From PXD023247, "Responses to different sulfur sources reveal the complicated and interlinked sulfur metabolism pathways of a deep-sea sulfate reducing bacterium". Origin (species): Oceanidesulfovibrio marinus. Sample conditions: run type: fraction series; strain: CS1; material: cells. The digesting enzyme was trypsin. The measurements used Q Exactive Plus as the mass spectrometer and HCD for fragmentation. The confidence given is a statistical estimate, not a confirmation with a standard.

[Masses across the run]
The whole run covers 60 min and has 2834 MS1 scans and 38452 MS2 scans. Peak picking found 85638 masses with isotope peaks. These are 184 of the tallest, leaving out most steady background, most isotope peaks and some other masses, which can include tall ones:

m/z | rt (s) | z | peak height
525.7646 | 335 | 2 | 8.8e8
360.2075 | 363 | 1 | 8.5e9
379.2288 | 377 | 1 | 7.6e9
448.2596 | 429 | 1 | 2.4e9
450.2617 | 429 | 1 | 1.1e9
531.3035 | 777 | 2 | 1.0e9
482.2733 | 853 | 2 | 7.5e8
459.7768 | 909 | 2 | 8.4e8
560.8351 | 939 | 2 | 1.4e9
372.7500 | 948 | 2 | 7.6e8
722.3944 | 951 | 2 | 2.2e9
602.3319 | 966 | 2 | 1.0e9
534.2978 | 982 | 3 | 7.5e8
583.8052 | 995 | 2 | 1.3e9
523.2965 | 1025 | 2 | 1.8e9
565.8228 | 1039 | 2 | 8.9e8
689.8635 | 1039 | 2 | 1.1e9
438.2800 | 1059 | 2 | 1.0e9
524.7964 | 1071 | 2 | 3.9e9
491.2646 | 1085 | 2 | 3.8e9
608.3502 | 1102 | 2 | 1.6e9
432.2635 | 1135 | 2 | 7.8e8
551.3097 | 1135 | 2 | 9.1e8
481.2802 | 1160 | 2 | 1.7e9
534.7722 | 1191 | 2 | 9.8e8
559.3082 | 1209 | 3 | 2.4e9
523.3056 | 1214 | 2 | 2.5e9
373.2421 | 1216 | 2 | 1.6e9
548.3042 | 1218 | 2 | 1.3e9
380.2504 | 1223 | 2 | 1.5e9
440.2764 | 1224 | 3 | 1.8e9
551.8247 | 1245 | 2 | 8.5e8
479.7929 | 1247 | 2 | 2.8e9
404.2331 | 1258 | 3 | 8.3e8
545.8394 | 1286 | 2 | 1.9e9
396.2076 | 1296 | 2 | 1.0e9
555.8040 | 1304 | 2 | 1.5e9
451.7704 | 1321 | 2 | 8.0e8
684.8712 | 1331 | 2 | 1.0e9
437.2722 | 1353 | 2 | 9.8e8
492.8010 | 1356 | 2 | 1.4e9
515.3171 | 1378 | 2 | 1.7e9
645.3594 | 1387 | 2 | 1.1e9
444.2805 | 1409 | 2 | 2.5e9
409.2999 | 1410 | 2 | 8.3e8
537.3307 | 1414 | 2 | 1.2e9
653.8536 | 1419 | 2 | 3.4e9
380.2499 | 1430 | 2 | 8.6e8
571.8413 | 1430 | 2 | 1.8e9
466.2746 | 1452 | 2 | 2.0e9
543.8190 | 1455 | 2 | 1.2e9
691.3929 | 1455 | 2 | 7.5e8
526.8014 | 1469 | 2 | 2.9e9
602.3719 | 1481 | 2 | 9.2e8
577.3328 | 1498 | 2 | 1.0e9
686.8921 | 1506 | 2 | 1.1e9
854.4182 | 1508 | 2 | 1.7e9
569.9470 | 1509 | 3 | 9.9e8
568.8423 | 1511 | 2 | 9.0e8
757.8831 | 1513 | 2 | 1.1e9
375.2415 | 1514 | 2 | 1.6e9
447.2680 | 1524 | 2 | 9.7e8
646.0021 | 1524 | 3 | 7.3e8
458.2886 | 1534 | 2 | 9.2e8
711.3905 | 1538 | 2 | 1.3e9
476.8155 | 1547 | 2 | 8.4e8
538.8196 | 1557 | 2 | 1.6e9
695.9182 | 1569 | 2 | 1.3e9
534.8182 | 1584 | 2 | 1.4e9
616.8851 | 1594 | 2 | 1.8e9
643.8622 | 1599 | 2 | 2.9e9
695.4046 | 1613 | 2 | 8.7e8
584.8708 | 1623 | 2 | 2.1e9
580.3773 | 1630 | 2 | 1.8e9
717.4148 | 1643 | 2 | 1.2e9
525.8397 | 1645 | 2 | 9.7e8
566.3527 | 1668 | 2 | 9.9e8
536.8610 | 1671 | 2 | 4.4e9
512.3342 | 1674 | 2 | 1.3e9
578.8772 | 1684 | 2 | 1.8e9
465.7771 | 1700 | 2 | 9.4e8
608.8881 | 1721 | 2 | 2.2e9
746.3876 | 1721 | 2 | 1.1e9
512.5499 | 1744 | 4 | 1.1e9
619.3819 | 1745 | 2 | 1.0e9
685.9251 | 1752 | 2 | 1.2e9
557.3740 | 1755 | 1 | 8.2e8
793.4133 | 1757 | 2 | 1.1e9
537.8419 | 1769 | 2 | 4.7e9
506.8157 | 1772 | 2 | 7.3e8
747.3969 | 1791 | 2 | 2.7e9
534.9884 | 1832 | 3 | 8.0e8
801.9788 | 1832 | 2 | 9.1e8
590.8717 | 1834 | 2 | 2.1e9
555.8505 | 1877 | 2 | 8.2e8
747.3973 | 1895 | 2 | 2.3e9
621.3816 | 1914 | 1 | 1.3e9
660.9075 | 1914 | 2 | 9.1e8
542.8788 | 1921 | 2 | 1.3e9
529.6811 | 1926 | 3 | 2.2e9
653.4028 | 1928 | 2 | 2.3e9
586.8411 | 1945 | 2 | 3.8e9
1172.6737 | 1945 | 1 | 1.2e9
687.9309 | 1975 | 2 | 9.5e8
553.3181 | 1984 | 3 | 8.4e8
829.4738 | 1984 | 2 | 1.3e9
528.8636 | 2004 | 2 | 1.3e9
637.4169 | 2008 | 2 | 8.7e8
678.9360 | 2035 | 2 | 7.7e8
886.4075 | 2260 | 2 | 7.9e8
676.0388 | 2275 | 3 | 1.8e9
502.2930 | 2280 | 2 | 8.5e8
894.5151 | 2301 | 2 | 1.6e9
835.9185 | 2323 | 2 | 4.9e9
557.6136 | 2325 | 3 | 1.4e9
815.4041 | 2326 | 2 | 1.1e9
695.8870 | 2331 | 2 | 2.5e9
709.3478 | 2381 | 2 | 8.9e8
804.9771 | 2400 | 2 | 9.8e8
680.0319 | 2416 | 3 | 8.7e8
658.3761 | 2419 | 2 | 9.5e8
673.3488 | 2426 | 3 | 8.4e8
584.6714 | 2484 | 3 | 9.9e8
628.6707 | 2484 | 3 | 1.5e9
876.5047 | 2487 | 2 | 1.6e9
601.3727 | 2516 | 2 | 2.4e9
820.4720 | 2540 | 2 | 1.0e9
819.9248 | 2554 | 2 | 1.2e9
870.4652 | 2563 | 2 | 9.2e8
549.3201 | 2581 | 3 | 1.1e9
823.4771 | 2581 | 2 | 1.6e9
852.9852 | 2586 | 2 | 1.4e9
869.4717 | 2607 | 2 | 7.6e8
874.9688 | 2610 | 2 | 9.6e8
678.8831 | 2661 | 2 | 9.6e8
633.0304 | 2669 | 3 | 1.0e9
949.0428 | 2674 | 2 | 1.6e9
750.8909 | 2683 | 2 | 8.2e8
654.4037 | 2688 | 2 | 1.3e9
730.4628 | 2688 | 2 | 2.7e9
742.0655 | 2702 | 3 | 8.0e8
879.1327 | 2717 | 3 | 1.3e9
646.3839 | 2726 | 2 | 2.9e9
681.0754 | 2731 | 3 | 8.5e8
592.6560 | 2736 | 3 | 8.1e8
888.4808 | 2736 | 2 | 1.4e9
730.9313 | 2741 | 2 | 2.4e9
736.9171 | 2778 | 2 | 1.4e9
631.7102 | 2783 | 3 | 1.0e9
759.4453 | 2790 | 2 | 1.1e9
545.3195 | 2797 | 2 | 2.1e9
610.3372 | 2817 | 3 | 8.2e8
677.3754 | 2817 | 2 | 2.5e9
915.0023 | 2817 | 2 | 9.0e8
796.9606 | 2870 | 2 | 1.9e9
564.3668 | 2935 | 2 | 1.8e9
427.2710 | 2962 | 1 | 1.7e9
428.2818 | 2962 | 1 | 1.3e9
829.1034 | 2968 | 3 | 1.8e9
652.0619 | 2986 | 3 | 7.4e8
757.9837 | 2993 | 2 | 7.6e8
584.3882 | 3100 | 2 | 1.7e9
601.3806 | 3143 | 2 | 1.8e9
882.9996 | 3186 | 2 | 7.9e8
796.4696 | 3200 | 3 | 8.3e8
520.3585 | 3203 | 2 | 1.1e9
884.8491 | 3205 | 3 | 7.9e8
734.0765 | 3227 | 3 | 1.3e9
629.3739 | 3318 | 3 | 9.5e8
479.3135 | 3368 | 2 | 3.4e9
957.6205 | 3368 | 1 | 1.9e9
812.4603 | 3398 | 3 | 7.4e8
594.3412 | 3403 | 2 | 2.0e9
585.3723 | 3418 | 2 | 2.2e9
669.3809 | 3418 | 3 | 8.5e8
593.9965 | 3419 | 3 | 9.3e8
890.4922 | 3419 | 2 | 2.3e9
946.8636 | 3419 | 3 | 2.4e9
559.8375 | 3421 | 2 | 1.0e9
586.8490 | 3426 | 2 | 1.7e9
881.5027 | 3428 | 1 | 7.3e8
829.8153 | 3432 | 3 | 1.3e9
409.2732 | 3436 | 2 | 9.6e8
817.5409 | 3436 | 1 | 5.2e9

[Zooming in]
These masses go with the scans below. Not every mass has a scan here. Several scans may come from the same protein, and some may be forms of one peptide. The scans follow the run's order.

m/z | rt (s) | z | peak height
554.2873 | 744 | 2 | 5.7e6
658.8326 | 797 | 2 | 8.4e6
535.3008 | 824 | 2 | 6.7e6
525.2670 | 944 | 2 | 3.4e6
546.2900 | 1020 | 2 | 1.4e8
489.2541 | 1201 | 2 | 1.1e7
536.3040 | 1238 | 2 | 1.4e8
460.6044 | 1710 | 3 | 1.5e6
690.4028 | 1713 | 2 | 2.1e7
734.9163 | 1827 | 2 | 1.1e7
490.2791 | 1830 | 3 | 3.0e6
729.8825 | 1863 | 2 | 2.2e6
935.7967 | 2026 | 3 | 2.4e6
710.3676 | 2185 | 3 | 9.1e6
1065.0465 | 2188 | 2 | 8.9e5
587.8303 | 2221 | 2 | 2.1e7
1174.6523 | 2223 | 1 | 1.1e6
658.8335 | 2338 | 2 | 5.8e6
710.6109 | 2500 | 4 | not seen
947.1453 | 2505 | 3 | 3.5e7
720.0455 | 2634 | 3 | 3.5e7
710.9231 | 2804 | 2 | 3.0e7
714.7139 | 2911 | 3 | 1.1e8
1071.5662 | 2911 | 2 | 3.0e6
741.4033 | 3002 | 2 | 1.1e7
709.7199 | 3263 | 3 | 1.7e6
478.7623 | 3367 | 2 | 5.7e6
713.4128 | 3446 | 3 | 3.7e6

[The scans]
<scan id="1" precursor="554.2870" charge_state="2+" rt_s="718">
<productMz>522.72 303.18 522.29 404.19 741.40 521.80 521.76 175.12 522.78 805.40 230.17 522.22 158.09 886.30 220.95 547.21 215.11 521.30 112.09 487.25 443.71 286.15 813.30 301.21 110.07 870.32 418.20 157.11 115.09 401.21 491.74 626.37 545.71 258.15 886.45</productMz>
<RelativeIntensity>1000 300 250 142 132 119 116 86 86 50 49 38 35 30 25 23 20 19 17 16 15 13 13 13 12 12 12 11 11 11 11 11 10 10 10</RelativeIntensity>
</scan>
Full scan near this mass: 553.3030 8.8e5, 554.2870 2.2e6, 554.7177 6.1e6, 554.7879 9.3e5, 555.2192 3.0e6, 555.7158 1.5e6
Ions assigned:
175.12,y1
303.18,y2
418.20,y3
301.21,b1
805.40,b5
157.11,y1-H2O
158.09,y1-NH3
286.15,y2-NH3
626.37,b4-CH4SO
741.40,b5-CH4SO
522.29,precursor-CH4SO++
112.09,imm(R-NH3)
230.17,cleaved tag
Putative peptide: [TMT6plex]-AM[Oxidation]LEDQR [very strong, 99%]

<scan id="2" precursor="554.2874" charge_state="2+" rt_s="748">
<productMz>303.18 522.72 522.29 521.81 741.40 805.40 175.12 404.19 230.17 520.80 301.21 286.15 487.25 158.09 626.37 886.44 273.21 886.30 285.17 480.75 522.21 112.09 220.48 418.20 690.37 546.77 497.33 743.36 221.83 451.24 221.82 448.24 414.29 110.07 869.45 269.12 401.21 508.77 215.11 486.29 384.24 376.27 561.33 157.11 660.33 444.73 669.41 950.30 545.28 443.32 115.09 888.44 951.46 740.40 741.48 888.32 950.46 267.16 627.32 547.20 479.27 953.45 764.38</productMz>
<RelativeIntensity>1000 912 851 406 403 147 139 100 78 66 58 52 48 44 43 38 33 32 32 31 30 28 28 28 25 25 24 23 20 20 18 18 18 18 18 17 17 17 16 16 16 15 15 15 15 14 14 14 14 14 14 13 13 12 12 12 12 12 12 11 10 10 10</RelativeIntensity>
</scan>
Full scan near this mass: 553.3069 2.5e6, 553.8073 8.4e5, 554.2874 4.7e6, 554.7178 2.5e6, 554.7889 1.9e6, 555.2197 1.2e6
Same precursor as scan 1. The peaks in common include that scan's b1, b5, y1, y2 and y3.
Ions assigned:
175.12,y1
303.18,y2
418.20,y3
660.33,y5
301.21,b1
448.24,b2
561.33,b3
690.37,b4
805.40,b5
157.11,y1-H2O
158.09,y1-NH3
285.17,y2-H2O
286.15,y2-NH3
743.36,y6-CH4SO
384.24,b2-CH4SO
497.33,b3-CH4SO
626.37,b4-CH4SO
741.40,b5-CH4SO
869.45,b6-CH4SO
273.21,a1
522.29,precursor-CH4SO++
545.28,precursor-H2O++
112.09,imm(R-NH3)
230.17,cleaved tag
Putative peptide: [TMT6plex]-AM[Oxidation]LEDQR [very strong, 99%]

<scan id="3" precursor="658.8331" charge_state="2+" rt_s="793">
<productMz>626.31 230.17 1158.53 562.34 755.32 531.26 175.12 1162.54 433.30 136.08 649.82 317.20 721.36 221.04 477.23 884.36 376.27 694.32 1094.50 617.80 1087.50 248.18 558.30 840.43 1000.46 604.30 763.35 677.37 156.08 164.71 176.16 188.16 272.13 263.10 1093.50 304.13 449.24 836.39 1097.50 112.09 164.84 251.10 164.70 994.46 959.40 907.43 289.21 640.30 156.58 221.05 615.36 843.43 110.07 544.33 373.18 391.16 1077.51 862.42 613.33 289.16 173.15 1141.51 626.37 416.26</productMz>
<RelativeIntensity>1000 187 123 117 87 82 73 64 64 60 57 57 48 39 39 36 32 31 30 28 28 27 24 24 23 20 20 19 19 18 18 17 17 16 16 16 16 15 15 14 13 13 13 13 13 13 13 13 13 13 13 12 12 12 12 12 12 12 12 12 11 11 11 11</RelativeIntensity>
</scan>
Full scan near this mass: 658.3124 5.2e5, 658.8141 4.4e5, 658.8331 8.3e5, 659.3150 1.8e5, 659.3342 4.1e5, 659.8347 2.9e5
Ions assigned:
376.27,y1
433.30,y2
562.34,y3
677.37,y4
840.43,y5
1000.46,y6
317.20,b1
477.23,b2
640.30,b3
755.32,b4
884.36,b5
544.33,y3-H2O
289.21,a1
449.24,a2
649.82,precursor-H2O++
136.08,imm(Y)
230.17,cleaved tag
Putative peptide: [TMT6plex]-SC[Carbamidomethyl]YDEGK[TMT6plex] [very strong, 99%]

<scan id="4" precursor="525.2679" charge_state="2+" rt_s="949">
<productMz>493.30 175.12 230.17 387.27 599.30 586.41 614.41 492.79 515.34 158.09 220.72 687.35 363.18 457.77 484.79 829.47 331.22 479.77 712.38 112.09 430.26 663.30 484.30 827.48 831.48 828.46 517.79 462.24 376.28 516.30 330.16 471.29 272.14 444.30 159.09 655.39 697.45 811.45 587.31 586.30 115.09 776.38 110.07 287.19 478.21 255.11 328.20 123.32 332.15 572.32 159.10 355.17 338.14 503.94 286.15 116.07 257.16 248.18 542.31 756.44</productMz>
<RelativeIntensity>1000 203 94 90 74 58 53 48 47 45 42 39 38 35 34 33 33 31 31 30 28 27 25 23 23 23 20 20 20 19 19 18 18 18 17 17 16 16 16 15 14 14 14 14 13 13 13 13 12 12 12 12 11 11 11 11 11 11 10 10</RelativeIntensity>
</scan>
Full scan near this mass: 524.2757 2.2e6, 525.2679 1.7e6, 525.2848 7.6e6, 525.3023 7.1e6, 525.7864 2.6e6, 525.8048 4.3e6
Ions assigned:
175.12,y1
363.18,y3
478.21,y4
572.32,b3
687.35,b4
158.09,y1-NH3
112.09,imm(R-NH3)
230.17,cleaved tag
Putative peptide: [TMT6plex]-INDDMGR [strong, 85%]

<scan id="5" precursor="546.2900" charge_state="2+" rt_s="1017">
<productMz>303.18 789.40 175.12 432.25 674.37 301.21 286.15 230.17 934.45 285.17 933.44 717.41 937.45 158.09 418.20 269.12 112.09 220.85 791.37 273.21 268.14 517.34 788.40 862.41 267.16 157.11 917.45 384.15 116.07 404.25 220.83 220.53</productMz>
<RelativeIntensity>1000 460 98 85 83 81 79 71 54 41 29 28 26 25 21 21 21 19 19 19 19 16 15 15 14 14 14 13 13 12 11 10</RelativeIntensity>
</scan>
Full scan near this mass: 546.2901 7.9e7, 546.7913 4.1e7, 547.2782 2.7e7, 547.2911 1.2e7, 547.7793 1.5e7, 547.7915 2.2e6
Compared with scan 1, this peptide measures about 15.99 Da lighter. Shared peaks include that scan's b1, y1, y2 and y3. Moved by the same mass: that scan's b5 to 789.40.
Ions assigned:
175.12,y1
303.18,y2
418.20,y3
791.37,y6
301.21,b1
432.25,b2
674.37,b4
789.40,b5
917.45,b6
157.11,y1-H2O
158.09,y1-NH3
285.17,y2-H2O
286.15,y2-NH3
273.21,a1
404.25,a2
517.34,a3
112.09,imm(R-NH3)
230.17,cleaved tag
Putative peptide: [TMT6plex]-AMLEDQR [strong, 95%]

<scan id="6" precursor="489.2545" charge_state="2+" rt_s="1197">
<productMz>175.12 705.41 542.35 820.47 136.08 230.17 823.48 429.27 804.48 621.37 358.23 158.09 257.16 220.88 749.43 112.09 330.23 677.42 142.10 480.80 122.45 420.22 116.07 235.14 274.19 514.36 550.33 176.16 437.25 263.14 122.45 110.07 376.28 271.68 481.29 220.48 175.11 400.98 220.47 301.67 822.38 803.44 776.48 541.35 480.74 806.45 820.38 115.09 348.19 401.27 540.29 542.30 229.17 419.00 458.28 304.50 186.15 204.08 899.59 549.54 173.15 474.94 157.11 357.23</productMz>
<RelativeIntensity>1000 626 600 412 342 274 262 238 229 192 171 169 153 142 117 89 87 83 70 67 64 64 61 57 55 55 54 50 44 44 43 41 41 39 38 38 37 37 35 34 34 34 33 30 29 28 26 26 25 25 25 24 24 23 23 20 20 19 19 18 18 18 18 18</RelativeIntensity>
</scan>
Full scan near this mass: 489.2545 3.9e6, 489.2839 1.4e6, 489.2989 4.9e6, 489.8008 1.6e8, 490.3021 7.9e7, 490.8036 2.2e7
Ions assigned: no assignments
Putative peptide: no reliable match

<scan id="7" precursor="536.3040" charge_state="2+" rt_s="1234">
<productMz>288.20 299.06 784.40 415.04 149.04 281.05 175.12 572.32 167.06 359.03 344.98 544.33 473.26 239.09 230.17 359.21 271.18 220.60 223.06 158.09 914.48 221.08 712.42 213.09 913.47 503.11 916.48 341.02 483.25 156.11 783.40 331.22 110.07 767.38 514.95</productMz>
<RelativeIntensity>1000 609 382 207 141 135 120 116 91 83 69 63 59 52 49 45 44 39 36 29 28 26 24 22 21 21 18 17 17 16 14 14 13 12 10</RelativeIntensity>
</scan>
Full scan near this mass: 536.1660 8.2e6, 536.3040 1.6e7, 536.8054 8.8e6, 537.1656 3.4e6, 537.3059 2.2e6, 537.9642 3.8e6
Ions assigned:
175.12,y1
288.20,y2
359.21,b1
473.26,b2
572.32,b3
784.40,b5
158.09,y1-NH3
271.18,y2-NH3
483.25,y4-NH3
767.38,b5-NH3
331.22,a1
544.33,a3
213.09,internal PD
230.17,cleaved tag
Putative peptide: [TMT6plex]-ENVPDLR [moderate, 65%]

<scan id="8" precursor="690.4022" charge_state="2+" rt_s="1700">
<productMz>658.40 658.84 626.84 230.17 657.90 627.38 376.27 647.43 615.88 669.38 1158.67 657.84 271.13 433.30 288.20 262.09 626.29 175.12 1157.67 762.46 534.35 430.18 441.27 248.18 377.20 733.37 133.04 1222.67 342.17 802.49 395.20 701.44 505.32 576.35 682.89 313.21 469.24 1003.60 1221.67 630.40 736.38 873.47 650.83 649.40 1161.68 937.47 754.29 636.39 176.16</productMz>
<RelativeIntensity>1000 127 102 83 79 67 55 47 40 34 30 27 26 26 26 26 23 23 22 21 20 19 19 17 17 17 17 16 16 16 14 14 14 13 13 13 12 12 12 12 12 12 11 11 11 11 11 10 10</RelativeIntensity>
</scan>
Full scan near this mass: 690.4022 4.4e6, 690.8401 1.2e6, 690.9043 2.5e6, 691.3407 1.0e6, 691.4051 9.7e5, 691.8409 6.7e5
Ions assigned:
376.27,y1
433.30,y2
534.35,y3
647.43,y4
762.46,y5
1003.60,y7
377.20,b1
733.37,b4
630.40,y4-NH3
441.27,b2-CH4SO
669.38,b4-CH4SO
658.40,precursor-CH4SO++
230.17,cleaved tag
Putative peptide: [TMT6plex]-M[Oxidation]QIDLTGK[TMT6plex] [strong, 90%]

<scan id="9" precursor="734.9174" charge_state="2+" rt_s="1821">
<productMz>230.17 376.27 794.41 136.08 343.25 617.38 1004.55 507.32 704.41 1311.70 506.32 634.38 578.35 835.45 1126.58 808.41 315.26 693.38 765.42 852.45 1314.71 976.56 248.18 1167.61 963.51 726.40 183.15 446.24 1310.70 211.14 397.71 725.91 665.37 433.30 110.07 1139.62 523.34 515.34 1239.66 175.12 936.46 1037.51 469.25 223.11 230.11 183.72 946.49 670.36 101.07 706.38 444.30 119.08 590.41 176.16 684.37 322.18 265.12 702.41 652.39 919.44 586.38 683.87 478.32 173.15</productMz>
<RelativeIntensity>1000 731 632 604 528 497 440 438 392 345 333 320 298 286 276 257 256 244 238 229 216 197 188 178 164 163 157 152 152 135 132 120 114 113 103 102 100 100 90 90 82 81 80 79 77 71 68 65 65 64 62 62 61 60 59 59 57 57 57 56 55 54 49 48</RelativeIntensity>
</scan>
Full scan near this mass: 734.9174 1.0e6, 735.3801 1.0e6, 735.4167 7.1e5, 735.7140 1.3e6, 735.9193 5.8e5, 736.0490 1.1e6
Ions assigned:
376.27,y1
433.30,y2
617.38,y4
704.41,y5
835.45,y6
963.51,y7
1126.58,y8
343.25,b1
506.32,b2
634.38,b3
765.42,b4
852.45,b5
946.49,y7-NH3
315.26,a1
478.32,a2
725.91,precursor-H2O++
726.40,precursor-NH3++
101.07,imm(Q)
136.08,imm(Y)
230.17,cleaved tag
Putative peptide: [TMT6plex]-LYQMSPSGK[TMT6plex] [very strong, 99%]

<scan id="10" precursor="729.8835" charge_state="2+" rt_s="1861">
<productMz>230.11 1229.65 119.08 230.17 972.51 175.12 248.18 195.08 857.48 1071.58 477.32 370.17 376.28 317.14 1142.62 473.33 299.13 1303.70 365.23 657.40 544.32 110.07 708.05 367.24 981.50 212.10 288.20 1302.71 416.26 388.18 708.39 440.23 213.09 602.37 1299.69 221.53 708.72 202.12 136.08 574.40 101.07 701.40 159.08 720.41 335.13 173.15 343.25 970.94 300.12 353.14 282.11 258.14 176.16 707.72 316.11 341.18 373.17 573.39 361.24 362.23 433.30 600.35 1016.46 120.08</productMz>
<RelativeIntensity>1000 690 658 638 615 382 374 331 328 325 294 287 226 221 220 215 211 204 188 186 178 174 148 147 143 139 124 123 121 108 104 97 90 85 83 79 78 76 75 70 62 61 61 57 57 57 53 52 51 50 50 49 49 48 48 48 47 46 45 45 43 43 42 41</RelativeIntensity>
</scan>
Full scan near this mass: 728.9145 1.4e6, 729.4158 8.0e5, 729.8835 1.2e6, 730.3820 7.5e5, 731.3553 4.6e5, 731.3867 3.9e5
Ions assigned:
175.12,y1
288.20,y2
416.26,y3
544.32,y4
657.40,y5
857.48,y7
972.51,y8
1071.58,y9
1142.62,y10
1229.65,y11
230.11,b2
317.14,b3
388.18,b4
212.10,b2-H2O
213.09,b2-NH3
299.13,b3-H2O
300.12,b3-NH3
370.17,b4-H2O
202.12,a2
159.08,internal SA
258.14,internal SAV
316.11,internal DEA
373.17,internal SAVD
101.07,imm(Q)
Putative peptide: TQSAVDEALQQIR [very strong, 99%]

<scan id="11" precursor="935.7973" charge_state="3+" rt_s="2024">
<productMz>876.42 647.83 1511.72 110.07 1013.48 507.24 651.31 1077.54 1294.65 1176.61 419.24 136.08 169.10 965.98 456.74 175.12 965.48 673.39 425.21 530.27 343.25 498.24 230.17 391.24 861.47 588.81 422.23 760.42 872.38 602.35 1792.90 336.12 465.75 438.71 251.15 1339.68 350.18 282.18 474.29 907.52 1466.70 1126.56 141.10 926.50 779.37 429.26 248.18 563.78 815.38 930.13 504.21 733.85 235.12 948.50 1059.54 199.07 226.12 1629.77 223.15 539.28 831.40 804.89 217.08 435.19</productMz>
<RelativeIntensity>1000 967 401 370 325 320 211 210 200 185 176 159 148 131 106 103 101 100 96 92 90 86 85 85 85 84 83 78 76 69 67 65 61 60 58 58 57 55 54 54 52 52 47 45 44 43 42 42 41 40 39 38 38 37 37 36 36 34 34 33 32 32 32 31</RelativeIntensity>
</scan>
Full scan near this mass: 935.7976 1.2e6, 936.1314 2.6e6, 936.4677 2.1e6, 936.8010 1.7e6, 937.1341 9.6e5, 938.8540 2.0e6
Ions assigned:
175.12,y1
425.21,y3
651.31,y5
779.37,y6
876.42,y7
438.71,y7++
1013.48,y8
507.24,y8++
1126.56,y9
563.78,y9++
1294.65,y11
647.83,y11++
1466.70,y13
733.85,y13++
1629.77,y14
815.38,y14++
343.25,b1
474.29,b2
602.35,b3
673.39,b4
760.42,b5
861.47,b6
948.50,b7
1077.54,b8
1176.61,b9
1339.68,b10
1511.72,b12
1792.90,b15
965.48,b16++
498.24,y8-H2O++
1059.54,b8-H2O
930.13,precursor-NH3+++
141.10,internal PA-CO
169.10,internal PA
199.07,internal SE-H2O
217.08,internal SE
223.15,internal IH-CO
226.12,internal PQ
235.12,internal HP
251.15,internal IH
282.18,internal PAI
336.12,internal YGD
419.24,internal PAIH
435.19,internal VYGD
110.07,imm(H)
136.08,imm(Y)
230.17,cleaved tag
965.98,b16++ isotope
Putative peptide: [TMT6plex]-IMQASTSEVYGDPAIHPQPESYR [very strong, 99%]

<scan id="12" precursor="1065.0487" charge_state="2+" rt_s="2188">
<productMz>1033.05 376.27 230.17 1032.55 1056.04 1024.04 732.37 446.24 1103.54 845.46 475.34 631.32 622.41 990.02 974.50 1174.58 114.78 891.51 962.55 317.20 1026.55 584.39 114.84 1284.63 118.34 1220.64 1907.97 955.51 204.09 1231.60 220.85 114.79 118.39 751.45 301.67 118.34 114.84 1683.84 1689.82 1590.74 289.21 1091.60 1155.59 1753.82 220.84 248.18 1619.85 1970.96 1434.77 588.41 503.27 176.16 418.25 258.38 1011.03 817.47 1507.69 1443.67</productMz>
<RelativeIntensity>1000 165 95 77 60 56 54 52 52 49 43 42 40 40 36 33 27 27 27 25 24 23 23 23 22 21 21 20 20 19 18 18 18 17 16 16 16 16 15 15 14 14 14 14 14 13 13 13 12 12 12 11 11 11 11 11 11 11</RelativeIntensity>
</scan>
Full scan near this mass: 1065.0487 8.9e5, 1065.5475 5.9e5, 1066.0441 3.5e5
Ions assigned:
376.27,y1
475.34,y2
622.41,y3
751.45,y4
955.51,y6
1026.55,y7
1155.59,y8
1284.63,y9
1683.84,y13
317.20,b1
446.24,b2
503.27,b3
631.32,b4
732.37,b5
845.46,b6
974.50,b7
1103.54,b8
1174.58,b9
1231.60,b10
1507.69,b12
1753.82,b14
891.51,y6-CH4SO
962.55,y7-CH4SO
1091.60,y8-CH4SO
1220.64,y9-CH4SO
1434.77,y11-CH4SO
1619.85,y13-CH4SO
1590.74,b13-CH4SO
1689.82,b14-CH4SO
289.21,a1
418.25,a2
1033.05,precursor-CH4SO++
1056.04,precursor-H2O++
230.17,cleaved tag
Putative peptide: [TMT6plex]-SEGQTIEEAGM[Oxidation]EFVK[TMT6plex] [very strong, 99%]

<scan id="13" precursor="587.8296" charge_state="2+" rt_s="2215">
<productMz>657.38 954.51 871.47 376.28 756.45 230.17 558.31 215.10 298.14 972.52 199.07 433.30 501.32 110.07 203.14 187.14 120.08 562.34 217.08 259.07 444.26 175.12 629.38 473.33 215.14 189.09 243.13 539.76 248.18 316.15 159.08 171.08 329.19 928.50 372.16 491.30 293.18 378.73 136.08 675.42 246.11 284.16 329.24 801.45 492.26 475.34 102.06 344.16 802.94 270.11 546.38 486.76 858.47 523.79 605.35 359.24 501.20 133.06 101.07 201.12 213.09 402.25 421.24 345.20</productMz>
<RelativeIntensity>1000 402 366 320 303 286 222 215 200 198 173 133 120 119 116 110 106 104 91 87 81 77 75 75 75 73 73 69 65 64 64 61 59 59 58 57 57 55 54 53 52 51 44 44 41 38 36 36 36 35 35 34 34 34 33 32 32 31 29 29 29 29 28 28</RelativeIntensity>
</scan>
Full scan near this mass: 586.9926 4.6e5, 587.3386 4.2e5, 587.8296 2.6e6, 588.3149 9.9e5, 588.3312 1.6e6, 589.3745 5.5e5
Ions assigned:
203.14,y2
329.24,b1
444.26,b2
558.31,b4
657.38,b5
756.45,b6
871.47,b7
972.52,b8
954.51,b8-H2O
629.38,a5
187.14,internal TI-CO
189.09,internal DT-CO
199.07,internal DT-H2O
215.10,internal VD
215.14,internal TI
217.08,internal DT
298.14,internal VDT-H2O
316.15,internal VDT
230.17,cleaved tag
Putative peptide: [TMT6plex]-VDGGVVDTIA [strong, 95%]

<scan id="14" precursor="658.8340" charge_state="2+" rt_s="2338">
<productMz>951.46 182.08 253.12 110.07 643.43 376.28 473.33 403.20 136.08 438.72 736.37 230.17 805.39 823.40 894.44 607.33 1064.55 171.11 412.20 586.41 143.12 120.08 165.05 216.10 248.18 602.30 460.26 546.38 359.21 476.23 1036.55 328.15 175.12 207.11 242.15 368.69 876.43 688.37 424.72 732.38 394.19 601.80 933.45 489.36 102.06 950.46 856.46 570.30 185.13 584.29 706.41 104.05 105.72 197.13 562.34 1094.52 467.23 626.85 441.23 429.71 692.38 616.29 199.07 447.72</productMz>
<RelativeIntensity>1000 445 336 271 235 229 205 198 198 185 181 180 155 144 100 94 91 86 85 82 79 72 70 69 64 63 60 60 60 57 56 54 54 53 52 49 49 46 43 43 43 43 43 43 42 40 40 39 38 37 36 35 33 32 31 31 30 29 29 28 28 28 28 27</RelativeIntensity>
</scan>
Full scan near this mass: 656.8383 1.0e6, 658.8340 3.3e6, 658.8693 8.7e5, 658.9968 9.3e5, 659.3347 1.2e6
Ions assigned:
182.08,y1
253.12,y2
359.21,b1
460.26,b2
607.33,b3
736.37,b4
823.40,b5
894.44,b6
951.46,b7
1064.55,b8
805.39,b5-H2O
876.43,b6-H2O
933.45,b7-H2O
1036.55,a8
143.12,internal GL-CO
171.11,internal GL
185.13,internal LA
216.10,internal SAG
242.15,internal AGL
102.06,imm(E)
120.08,imm(F)
136.08,imm(Y)
230.17,cleaved tag
Putative peptide: [TMT6plex]-ETFESAGLAY [very strong, 99%]

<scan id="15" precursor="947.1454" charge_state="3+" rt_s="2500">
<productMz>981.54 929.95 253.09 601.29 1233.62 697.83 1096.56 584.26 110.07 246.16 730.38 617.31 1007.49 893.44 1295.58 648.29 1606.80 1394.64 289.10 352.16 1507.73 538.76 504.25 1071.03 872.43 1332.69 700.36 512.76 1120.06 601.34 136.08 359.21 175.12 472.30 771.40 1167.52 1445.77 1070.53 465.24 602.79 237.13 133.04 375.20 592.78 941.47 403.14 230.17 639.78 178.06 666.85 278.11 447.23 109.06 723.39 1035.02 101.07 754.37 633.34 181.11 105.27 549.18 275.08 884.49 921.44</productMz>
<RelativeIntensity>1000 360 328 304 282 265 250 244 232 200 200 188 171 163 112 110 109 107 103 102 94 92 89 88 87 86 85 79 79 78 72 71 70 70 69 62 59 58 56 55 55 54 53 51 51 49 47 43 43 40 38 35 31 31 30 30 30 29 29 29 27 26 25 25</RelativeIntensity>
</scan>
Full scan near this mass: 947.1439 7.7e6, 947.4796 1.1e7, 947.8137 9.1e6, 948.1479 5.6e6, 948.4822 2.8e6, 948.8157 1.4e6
Ions assigned:
175.12,y1
246.16,y2
375.20,y3
601.29,y5
700.36,y6
771.40,y7
884.49,y8
981.54,y9
1096.56,y10
1233.62,y11
617.31,y11++
1332.69,y12
666.85,y12++
1445.77,y13
723.39,y13++
359.21,b1
472.30,b2
601.34,b3
730.38,b4
893.44,b5
1007.49,b6
1167.52,b7
1295.58,b8
1394.64,b9
1507.73,b10
1606.80,b11
872.43,b12++
929.95,b13++
1035.02,b15++
1070.53,b16++
1120.06,b17++
584.26,y5-NH3
754.37,y7-NH3
921.44,b13-NH3++
941.47,precursor-NH3+++
237.13,internal VH
253.09,internal HD
275.08,internal NC[Carbamidomethyl]
278.11,internal YN
289.10,internal C[Carbamidomethyl]Q
352.16,internal VHD
403.14,internal NC[Carbamidomethyl]Q
465.24,internal LVHD
101.07,imm(Q)
110.07,imm(H)
133.04,imm(C(cam))
136.08,imm(Y)
230.17,cleaved tag
1071.03,b16++ isotope
Putative peptide: [TMT6plex]-EIEEYNC[Carbamidomethyl]QVLVHDPLAVPEEAR [very strong, 99%]

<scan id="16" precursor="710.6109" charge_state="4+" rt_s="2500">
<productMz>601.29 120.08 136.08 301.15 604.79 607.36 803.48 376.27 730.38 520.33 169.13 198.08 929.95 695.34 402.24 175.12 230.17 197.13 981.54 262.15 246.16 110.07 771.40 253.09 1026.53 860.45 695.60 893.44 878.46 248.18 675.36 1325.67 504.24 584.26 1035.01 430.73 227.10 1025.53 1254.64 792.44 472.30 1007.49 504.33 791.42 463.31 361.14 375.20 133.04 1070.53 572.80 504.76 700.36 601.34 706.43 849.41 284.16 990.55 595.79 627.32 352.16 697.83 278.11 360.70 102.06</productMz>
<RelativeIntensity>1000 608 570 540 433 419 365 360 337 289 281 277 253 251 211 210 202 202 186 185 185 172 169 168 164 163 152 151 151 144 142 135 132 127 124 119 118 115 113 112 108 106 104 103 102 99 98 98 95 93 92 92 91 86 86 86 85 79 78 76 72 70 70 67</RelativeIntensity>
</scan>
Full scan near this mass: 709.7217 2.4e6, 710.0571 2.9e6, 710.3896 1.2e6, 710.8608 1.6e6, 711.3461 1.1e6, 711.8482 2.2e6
The same neutral mass as scan 15, in a different charge state and at about the same time. The peaks in common include scan 15's b16++, y1, y2, y3, y5, y6, y7 and y9.
Ions assigned:
175.12,y1
246.16,y2
375.20,y3
504.24,y4
601.29,y5
301.15,y5++
700.36,y6
771.40,y7
981.54,y9
472.30,b2
601.34,b3
730.38,b4
893.44,b5
1007.49,b6
929.95,b13++
1035.01,b15++
1070.53,b16++
584.26,y5-NH3
352.16,internal VHD
102.06,imm(E)
110.07,imm(H)
133.04,imm(C(cam))
136.08,imm(Y)
230.17,cleaved tag
Putative peptide: [TMT6plex]-EIEEYNC[Carbamidomethyl]QVLVHDPLAVPEEAR [very strong, 99%]
Probably co-isolated: [TMT6plex]-VGNYGASFIDAPVSGSK[TMT6plex]/3 at m/z 709.72, with y1 376.27, y2 463.31, y3 520.33, y4 607.36, y5 706.43, b6 791.42, y6 803.48, b7 878.46, b8 1025.53

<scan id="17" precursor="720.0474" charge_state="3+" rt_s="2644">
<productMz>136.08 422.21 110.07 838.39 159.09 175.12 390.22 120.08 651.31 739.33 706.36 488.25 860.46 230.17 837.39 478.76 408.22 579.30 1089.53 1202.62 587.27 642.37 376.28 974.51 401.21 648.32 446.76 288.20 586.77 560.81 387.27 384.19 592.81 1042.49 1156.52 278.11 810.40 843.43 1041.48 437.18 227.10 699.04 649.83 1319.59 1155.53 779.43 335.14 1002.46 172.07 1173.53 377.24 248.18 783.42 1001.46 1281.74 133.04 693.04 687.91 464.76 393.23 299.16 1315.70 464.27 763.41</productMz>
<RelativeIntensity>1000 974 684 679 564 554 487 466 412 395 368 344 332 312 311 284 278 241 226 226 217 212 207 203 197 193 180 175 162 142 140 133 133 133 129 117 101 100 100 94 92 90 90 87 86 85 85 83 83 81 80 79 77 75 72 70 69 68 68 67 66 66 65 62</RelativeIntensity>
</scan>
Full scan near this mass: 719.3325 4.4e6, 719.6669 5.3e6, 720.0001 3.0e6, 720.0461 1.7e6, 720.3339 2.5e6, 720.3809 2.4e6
Ions assigned:
175.12,y1
288.20,y2
387.27,y3
763.41,y6
860.46,y7
974.51,y8
1089.53,y9
1202.62,y10
1315.70,y11
706.36,b4
843.43,b5
422.21,b5++
478.76,b6++
592.81,b8++
649.83,b9++
642.37,b4-CH4SO
779.43,b5-CH4SO
110.07,imm(H)
120.08,imm(F)
230.17,cleaved tag
Putative peptide: [TMT6plex]-M[Oxidation]TVEHLLDNPNFDVIR [very strong, 99%]
Probably co-isolated: [TMT6plex]-YADC[Carbamidomethyl]VYNGFWYSPER/3 at m/z 719.33, with y3 401.21, b2 464.27, y4 488.25, b3 579.30, y5 651.31, b4 739.33, y6 837.39, b5 838.39, b6 1001.46, y8 1041.48, y9 1155.53, b9 1319.59

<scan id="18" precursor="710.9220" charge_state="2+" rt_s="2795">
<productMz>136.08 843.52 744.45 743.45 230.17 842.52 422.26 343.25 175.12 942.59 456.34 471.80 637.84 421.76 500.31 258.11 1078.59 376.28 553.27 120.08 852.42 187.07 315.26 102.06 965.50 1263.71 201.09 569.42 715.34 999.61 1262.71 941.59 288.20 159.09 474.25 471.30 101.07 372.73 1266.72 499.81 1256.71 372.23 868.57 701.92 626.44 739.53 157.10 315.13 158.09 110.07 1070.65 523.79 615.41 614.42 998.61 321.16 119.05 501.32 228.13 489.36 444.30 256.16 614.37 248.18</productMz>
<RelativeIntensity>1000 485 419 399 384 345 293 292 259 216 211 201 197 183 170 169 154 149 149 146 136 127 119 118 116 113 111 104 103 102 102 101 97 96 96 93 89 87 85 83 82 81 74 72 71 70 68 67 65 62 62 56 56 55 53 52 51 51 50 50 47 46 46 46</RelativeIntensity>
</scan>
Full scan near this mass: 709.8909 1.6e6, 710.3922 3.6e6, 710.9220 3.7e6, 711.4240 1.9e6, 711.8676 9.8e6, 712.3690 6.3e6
Ions assigned:
175.12,y1
553.27,y5
852.42,y8
965.50,y9
1078.59,y10
343.25,b1
456.34,b2
569.42,b3
626.44,b4
739.53,b5
868.57,b6
158.09,y1-NH3
321.16,y2-NH3
474.25,y9-H2O++
315.26,a1
701.92,precursor-H2O++
258.11,internal EGA
102.06,imm(E)
136.08,imm(Y)
230.17,cleaved tag
Putative peptide: [TMT6plex]-LLLGIEGASYR [very strong, 99%]

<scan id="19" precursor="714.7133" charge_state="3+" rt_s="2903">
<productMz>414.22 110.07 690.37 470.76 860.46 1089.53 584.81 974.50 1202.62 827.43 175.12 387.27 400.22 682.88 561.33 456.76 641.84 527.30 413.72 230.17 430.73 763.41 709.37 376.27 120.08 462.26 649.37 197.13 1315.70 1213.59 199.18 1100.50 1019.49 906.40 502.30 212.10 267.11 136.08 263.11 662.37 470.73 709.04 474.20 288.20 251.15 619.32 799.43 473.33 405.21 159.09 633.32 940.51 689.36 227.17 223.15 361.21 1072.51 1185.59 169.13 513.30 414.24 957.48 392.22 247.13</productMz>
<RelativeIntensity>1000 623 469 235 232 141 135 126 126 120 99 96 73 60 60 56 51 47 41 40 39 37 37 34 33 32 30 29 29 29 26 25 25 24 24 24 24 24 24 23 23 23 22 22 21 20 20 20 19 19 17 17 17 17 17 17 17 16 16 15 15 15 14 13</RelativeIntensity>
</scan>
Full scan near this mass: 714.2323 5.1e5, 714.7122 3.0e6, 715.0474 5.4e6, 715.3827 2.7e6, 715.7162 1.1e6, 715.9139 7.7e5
Compared with scan 17, the neutral mass is about 16.00 Da lighter. The peaks in common include scan 17's y2, y3, y6, y7, y8, y9, y10 and y11. Shifted by that mass, divided by the ion's charge: scan 17's b4 to 690.37, b5 to 827.43, b5++ to 414.22, b6++ to 470.76, b8++ to 584.81.
Ions assigned:
175.12,y1
288.20,y2
387.27,y3
502.30,y4
649.37,y5
763.41,y6
860.46,y7
430.73,y7++
974.50,y8
1089.53,y9
1202.62,y10
1315.70,y11
361.21,b1
462.26,b2
561.33,b3
690.37,b4
827.43,b5
414.22,b5++
940.51,b6
470.76,b6++
527.30,b7++
584.81,b8++
641.84,b9++
957.48,y8-NH3
1072.51,y9-NH3
1185.59,y10-NH3
405.21,b5-H2O++
633.32,b9-NH3++
662.37,a4
799.43,a5
709.04,precursor-NH3+++
199.18,internal LL-CO
212.10,internal NP
223.15,internal HL-CO
227.17,internal LL
251.15,internal HL
267.11,internal EH
474.20,internal PNFD
110.07,imm(H)
120.08,imm(F)
230.17,cleaved tag
709.37,precursor-NH3+++ isotope
Putative peptide: [TMT6plex]-MTVEHLLDNPNFDVIR [very strong, 99%]

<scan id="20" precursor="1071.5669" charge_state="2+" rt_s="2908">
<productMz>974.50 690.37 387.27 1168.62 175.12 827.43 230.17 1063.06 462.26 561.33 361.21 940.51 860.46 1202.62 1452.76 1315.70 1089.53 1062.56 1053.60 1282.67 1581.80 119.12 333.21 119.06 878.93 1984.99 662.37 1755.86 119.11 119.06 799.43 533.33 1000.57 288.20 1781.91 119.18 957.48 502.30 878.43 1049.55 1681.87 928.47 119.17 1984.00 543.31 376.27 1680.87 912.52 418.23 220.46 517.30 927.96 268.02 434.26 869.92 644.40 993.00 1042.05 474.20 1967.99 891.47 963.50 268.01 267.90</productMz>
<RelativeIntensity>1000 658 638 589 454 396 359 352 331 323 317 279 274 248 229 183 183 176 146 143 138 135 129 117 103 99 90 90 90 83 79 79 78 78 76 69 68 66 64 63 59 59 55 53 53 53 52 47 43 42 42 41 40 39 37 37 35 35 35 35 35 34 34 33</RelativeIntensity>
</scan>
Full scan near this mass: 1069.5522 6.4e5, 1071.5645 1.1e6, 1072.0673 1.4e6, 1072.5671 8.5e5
Same neutral mass as scan 19, at another charge and at about the same time. The peaks in common include that scan's y2, y3, y4, y7, y8, y9, y10 and y11.
Ions assigned:
175.12,y1
288.20,y2
387.27,y3
502.30,y4
860.46,y7
974.50,y8
1089.53,y9
1202.62,y10
1315.70,y11
1452.76,y12
1581.80,y13
1680.87,y14
1781.91,y15
891.47,y15++
361.21,b1
462.26,b2
561.33,b3
690.37,b4
827.43,b5
940.51,b6
1053.60,b7
1168.62,b8
1282.67,b9
1755.86,b13
878.43,b13++
927.96,b14++
957.48,y8-NH3
543.31,b3-H2O
869.92,b13-NH3++
333.21,a1
434.26,a2
533.33,a3
662.37,a4
799.43,a5
912.52,a6
1062.56,precursor-H2O++
1063.06,precursor-NH3++
474.20,internal PNFD
230.17,cleaved tag
878.93,b13++ isotope
928.47,b14++ isotope
1681.87,y14 isotope
Putative peptide: [TMT6plex]-MTVEHLLDNPNFDVIR [very strong, 99%]

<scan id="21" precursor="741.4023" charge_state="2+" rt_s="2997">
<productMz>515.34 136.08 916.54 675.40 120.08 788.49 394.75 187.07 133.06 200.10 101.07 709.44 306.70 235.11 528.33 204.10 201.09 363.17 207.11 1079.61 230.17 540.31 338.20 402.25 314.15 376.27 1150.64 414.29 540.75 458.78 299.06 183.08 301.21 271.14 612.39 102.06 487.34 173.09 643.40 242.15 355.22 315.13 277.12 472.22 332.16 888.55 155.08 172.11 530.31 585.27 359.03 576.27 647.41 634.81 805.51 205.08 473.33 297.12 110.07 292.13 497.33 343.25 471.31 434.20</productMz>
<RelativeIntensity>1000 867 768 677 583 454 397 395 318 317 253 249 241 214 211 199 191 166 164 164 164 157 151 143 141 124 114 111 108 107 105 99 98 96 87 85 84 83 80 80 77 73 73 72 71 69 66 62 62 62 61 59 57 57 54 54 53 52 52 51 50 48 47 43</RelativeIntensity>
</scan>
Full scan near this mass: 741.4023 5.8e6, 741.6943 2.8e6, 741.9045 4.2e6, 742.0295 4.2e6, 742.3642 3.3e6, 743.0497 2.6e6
Ions assigned:
133.06,y1
204.10,y2
332.16,y3
301.21,b1
414.29,b2
528.33,b3
675.40,b4
788.49,b5
916.54,b6
1079.61,b7
1150.64,b8
187.07,y2-NH3
314.15,y3-H2O
315.13,y3-NH3
647.41,a4
888.55,a6
172.11,internal AQ-CO
200.10,internal AQ
207.11,internal YA-CO
235.11,internal YA
242.15,internal LQ
271.14,internal AQA
292.13,internal QY
363.17,internal QYA
434.20,internal YAQA
101.07,imm(Q)
120.08,imm(F)
136.08,imm(Y)
230.17,cleaved tag
Putative peptide: [TMT6plex]-AINFLQYAQAN [very strong, 99%]

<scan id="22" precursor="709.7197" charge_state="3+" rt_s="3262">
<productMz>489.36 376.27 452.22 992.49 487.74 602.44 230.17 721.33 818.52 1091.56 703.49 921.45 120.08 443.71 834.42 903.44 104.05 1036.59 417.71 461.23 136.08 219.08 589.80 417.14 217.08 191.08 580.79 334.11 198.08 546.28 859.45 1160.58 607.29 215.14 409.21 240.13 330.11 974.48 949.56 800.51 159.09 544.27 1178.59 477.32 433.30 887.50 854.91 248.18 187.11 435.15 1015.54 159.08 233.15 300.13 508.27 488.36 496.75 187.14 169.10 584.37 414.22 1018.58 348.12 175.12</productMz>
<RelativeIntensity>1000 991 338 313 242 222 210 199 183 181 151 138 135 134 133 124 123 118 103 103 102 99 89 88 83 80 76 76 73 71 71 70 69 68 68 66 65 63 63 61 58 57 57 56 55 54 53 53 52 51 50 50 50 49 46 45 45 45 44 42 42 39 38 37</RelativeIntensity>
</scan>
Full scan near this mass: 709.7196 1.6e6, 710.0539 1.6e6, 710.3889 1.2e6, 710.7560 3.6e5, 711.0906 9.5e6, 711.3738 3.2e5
Ions assigned:
376.27,y1
489.36,y2
602.44,y3
703.49,y4
818.52,y5
949.56,y6
1036.59,y7
607.29,b3
721.33,b4
834.42,b5
921.45,b6
992.49,b7
1091.56,b8
1178.59,b9
800.51,y5-H2O
1018.58,y7-H2O
903.44,b6-H2O
974.48,b7-H2O
1160.58,b9-H2O
159.08,internal SA
169.10,internal VS-H2O
187.11,internal VS
187.14,internal TL-CO
191.08,internal SM-CO
215.14,internal TL
217.08,internal DT
219.08,internal SM
330.11,internal MDT-H2O
334.11,internal SMD
348.12,internal MDT
435.15,internal SMDT
104.05,imm(M)
120.08,imm(F)
230.17,cleaved tag
Putative peptide: [TMT6plex]-FN[Deamidated]DNLSAVSMDTLLK[TMT6plex] [strong, 90%]

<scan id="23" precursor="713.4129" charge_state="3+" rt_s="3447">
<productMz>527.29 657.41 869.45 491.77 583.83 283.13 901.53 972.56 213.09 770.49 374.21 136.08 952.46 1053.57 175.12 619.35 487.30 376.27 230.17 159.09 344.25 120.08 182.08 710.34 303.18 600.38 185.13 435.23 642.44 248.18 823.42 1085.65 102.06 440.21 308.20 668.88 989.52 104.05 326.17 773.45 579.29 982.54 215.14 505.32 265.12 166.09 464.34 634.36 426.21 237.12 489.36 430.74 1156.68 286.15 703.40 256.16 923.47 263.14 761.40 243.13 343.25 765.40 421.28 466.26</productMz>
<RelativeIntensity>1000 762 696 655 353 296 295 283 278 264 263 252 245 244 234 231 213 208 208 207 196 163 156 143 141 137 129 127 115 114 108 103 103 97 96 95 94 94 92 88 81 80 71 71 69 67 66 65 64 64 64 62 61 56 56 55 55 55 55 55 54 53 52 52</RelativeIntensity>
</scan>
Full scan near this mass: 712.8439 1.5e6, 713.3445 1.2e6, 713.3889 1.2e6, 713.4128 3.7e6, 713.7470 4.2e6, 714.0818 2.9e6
Ions assigned:
175.12,y1
303.18,y2
374.21,y3
487.30,y4
600.38,y5
657.41,y6
770.49,y7
901.53,y8
972.56,y9
1085.65,y10
1156.68,y11
869.45,b7
982.54,b8
1053.57,b9
286.15,y2-NH3
256.16,internal ALA
326.17,internal PDL
104.05,imm(M)
230.17,cleaved tag
Putative peptide: [TMT6plex]-AIAGDPDLALAMLGLLAQR [very strong, 99%]

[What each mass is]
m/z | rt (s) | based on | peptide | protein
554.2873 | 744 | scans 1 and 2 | [TMT6plex]-AM[Oxidation]LEDQR | Oxidoreductase (A0A6P1ZH03)
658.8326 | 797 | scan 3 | [TMT6plex]-SC[Carbamidomethyl]YDEGK[TMT6plex] | UDP-glucuronate decarboxylase (A0A6P1ZI53)
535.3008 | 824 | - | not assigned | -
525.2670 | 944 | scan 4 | [TMT6plex]-INDDMGR | Nucleotide sugar dehydrogenase (A0A6P1ZHS2)
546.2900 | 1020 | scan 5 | [TMT6plex]-AMLEDQR | Oxidoreductase (A0A6P1ZH03)
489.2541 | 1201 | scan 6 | not assigned | -
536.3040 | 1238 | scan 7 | [TMT6plex]-ENVPDLR (uncertain) | Nucleotide sugar dehydrogenase (A0A6P1ZHS2), if the peptide is right
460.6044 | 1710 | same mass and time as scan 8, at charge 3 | [TMT6plex]-M[Oxidation]QIDLTGK[TMT6plex] | Oxidoreductase (A0A6P1ZH03)
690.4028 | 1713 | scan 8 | [TMT6plex]-M[Oxidation]QIDLTGK[TMT6plex] | Oxidoreductase (A0A6P1ZH03)
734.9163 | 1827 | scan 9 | [TMT6plex]-LYQMSPSGK[TMT6plex] | Crp/Fnr family transcriptional regulator (A0A6P1ZN33)
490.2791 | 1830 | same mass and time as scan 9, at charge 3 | [TMT6plex]-LYQMSPSGK[TMT6plex] | Crp/Fnr family transcriptional regulator (A0A6P1ZN33)
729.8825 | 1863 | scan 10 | TQSAVDEALQQIR | Oxidoreductase (A0A6P1ZH03)
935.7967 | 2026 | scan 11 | [TMT6plex]-IMQASTSEVYGDPAIHPQPESYR | UDP-glucuronate decarboxylase (A0A6P1ZI53)
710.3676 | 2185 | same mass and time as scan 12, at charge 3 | [TMT6plex]-SEGQTIEEAGM[Oxidation]EFVK[TMT6plex] | Oxidoreductase (A0A6P1ZH03)
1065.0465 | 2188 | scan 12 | [TMT6plex]-SEGQTIEEAGM[Oxidation]EFVK[TMT6plex] | Oxidoreductase (A0A6P1ZH03)
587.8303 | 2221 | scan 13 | [TMT6plex]-VDGGVVDTIA | a variant or close relative of Oxidoreductase (A0A6P1ZH03)
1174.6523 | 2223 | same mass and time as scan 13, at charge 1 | [TMT6plex]-VDGGVVDTIA | a variant or close relative of Oxidoreductase (A0A6P1ZH03)
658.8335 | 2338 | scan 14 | [TMT6plex]-ETFESAGLAY | Nucleotide sugar dehydrogenase (A0A6P1ZHS2)
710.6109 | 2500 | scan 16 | [TMT6plex]-EIEEYNC[Carbamidomethyl]QVLVHDPLAVPEEAR | Nucleotide sugar dehydrogenase (A0A6P1ZHS2)
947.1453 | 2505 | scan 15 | [TMT6plex]-EIEEYNC[Carbamidomethyl]QVLVHDPLAVPEEAR | Nucleotide sugar dehydrogenase (A0A6P1ZHS2)
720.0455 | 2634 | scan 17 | [TMT6plex]-M[Oxidation]TVEHLLDNPNFDVIR | UDP-glucuronate decarboxylase (A0A6P1ZI53)
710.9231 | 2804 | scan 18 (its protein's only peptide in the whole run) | [TMT6plex]-LLLGIEGASYR | Methylated-DNA--protein-cysteine methyltransferase (A0A6P1ZLX9) (rests on one peptide)
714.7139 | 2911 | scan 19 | [TMT6plex]-MTVEHLLDNPNFDVIR | UDP-glucuronate decarboxylase (A0A6P1ZI53)
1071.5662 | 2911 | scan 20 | [TMT6plex]-MTVEHLLDNPNFDVIR | UDP-glucuronate decarboxylase (A0A6P1ZI53)
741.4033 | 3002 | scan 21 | [TMT6plex]-AINFLQYAQAN | Iron-sulfur cluster carrier protein (A0A6P1ZIJ5)
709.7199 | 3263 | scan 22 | [TMT6plex]-FN[Deamidated]DNLSAVSMDTLLK[TMT6plex] | Iron-sulfur cluster carrier protein (A0A6P1ZIJ5)
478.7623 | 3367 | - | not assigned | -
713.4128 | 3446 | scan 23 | [TMT6plex]-AIAGDPDLALAMLGLLAQR | Crp/Fnr family transcriptional regulator (A0A6P1ZN33)

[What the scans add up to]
- Scans 1, 2, 5, 8, 10, 12 and 13: 5 peptides of Oxidoreductase (DQK91_10765, A0A6P1ZH03) or of its close relatives.
- Scans 3, 11, 17, 19 and 20: 3 peptides of UDP-glucuronate decarboxylase (DQK91_06120, A0A6P1ZI53). These scans cover residues 43-58, 113-135 and 145-151 of its 336 residues.
- Scans 4, 14, 15 and 16: 3 peptides of Nucleotide sugar dehydrogenase (DQK91_13895, A0A6P1ZHS2). These scans cover residues 294-300, 347-368 and 426-435 of its 438 residues. Scan 7 may belong here too.
- Scans 9 and 23: 2 peptides of Crp/Fnr family transcriptional regulator (DQK91_03905, A0A6P1ZN33). These scans cover residues 70-78 and 125-143 of its 245 residues.
- Scans 21 and 22: 2 peptides of Iron-sulfur cluster carrier protein (DQK91_06910, A0A6P1ZIJ5). These scans cover residues 102-116 and 189-199 of its 294 residues.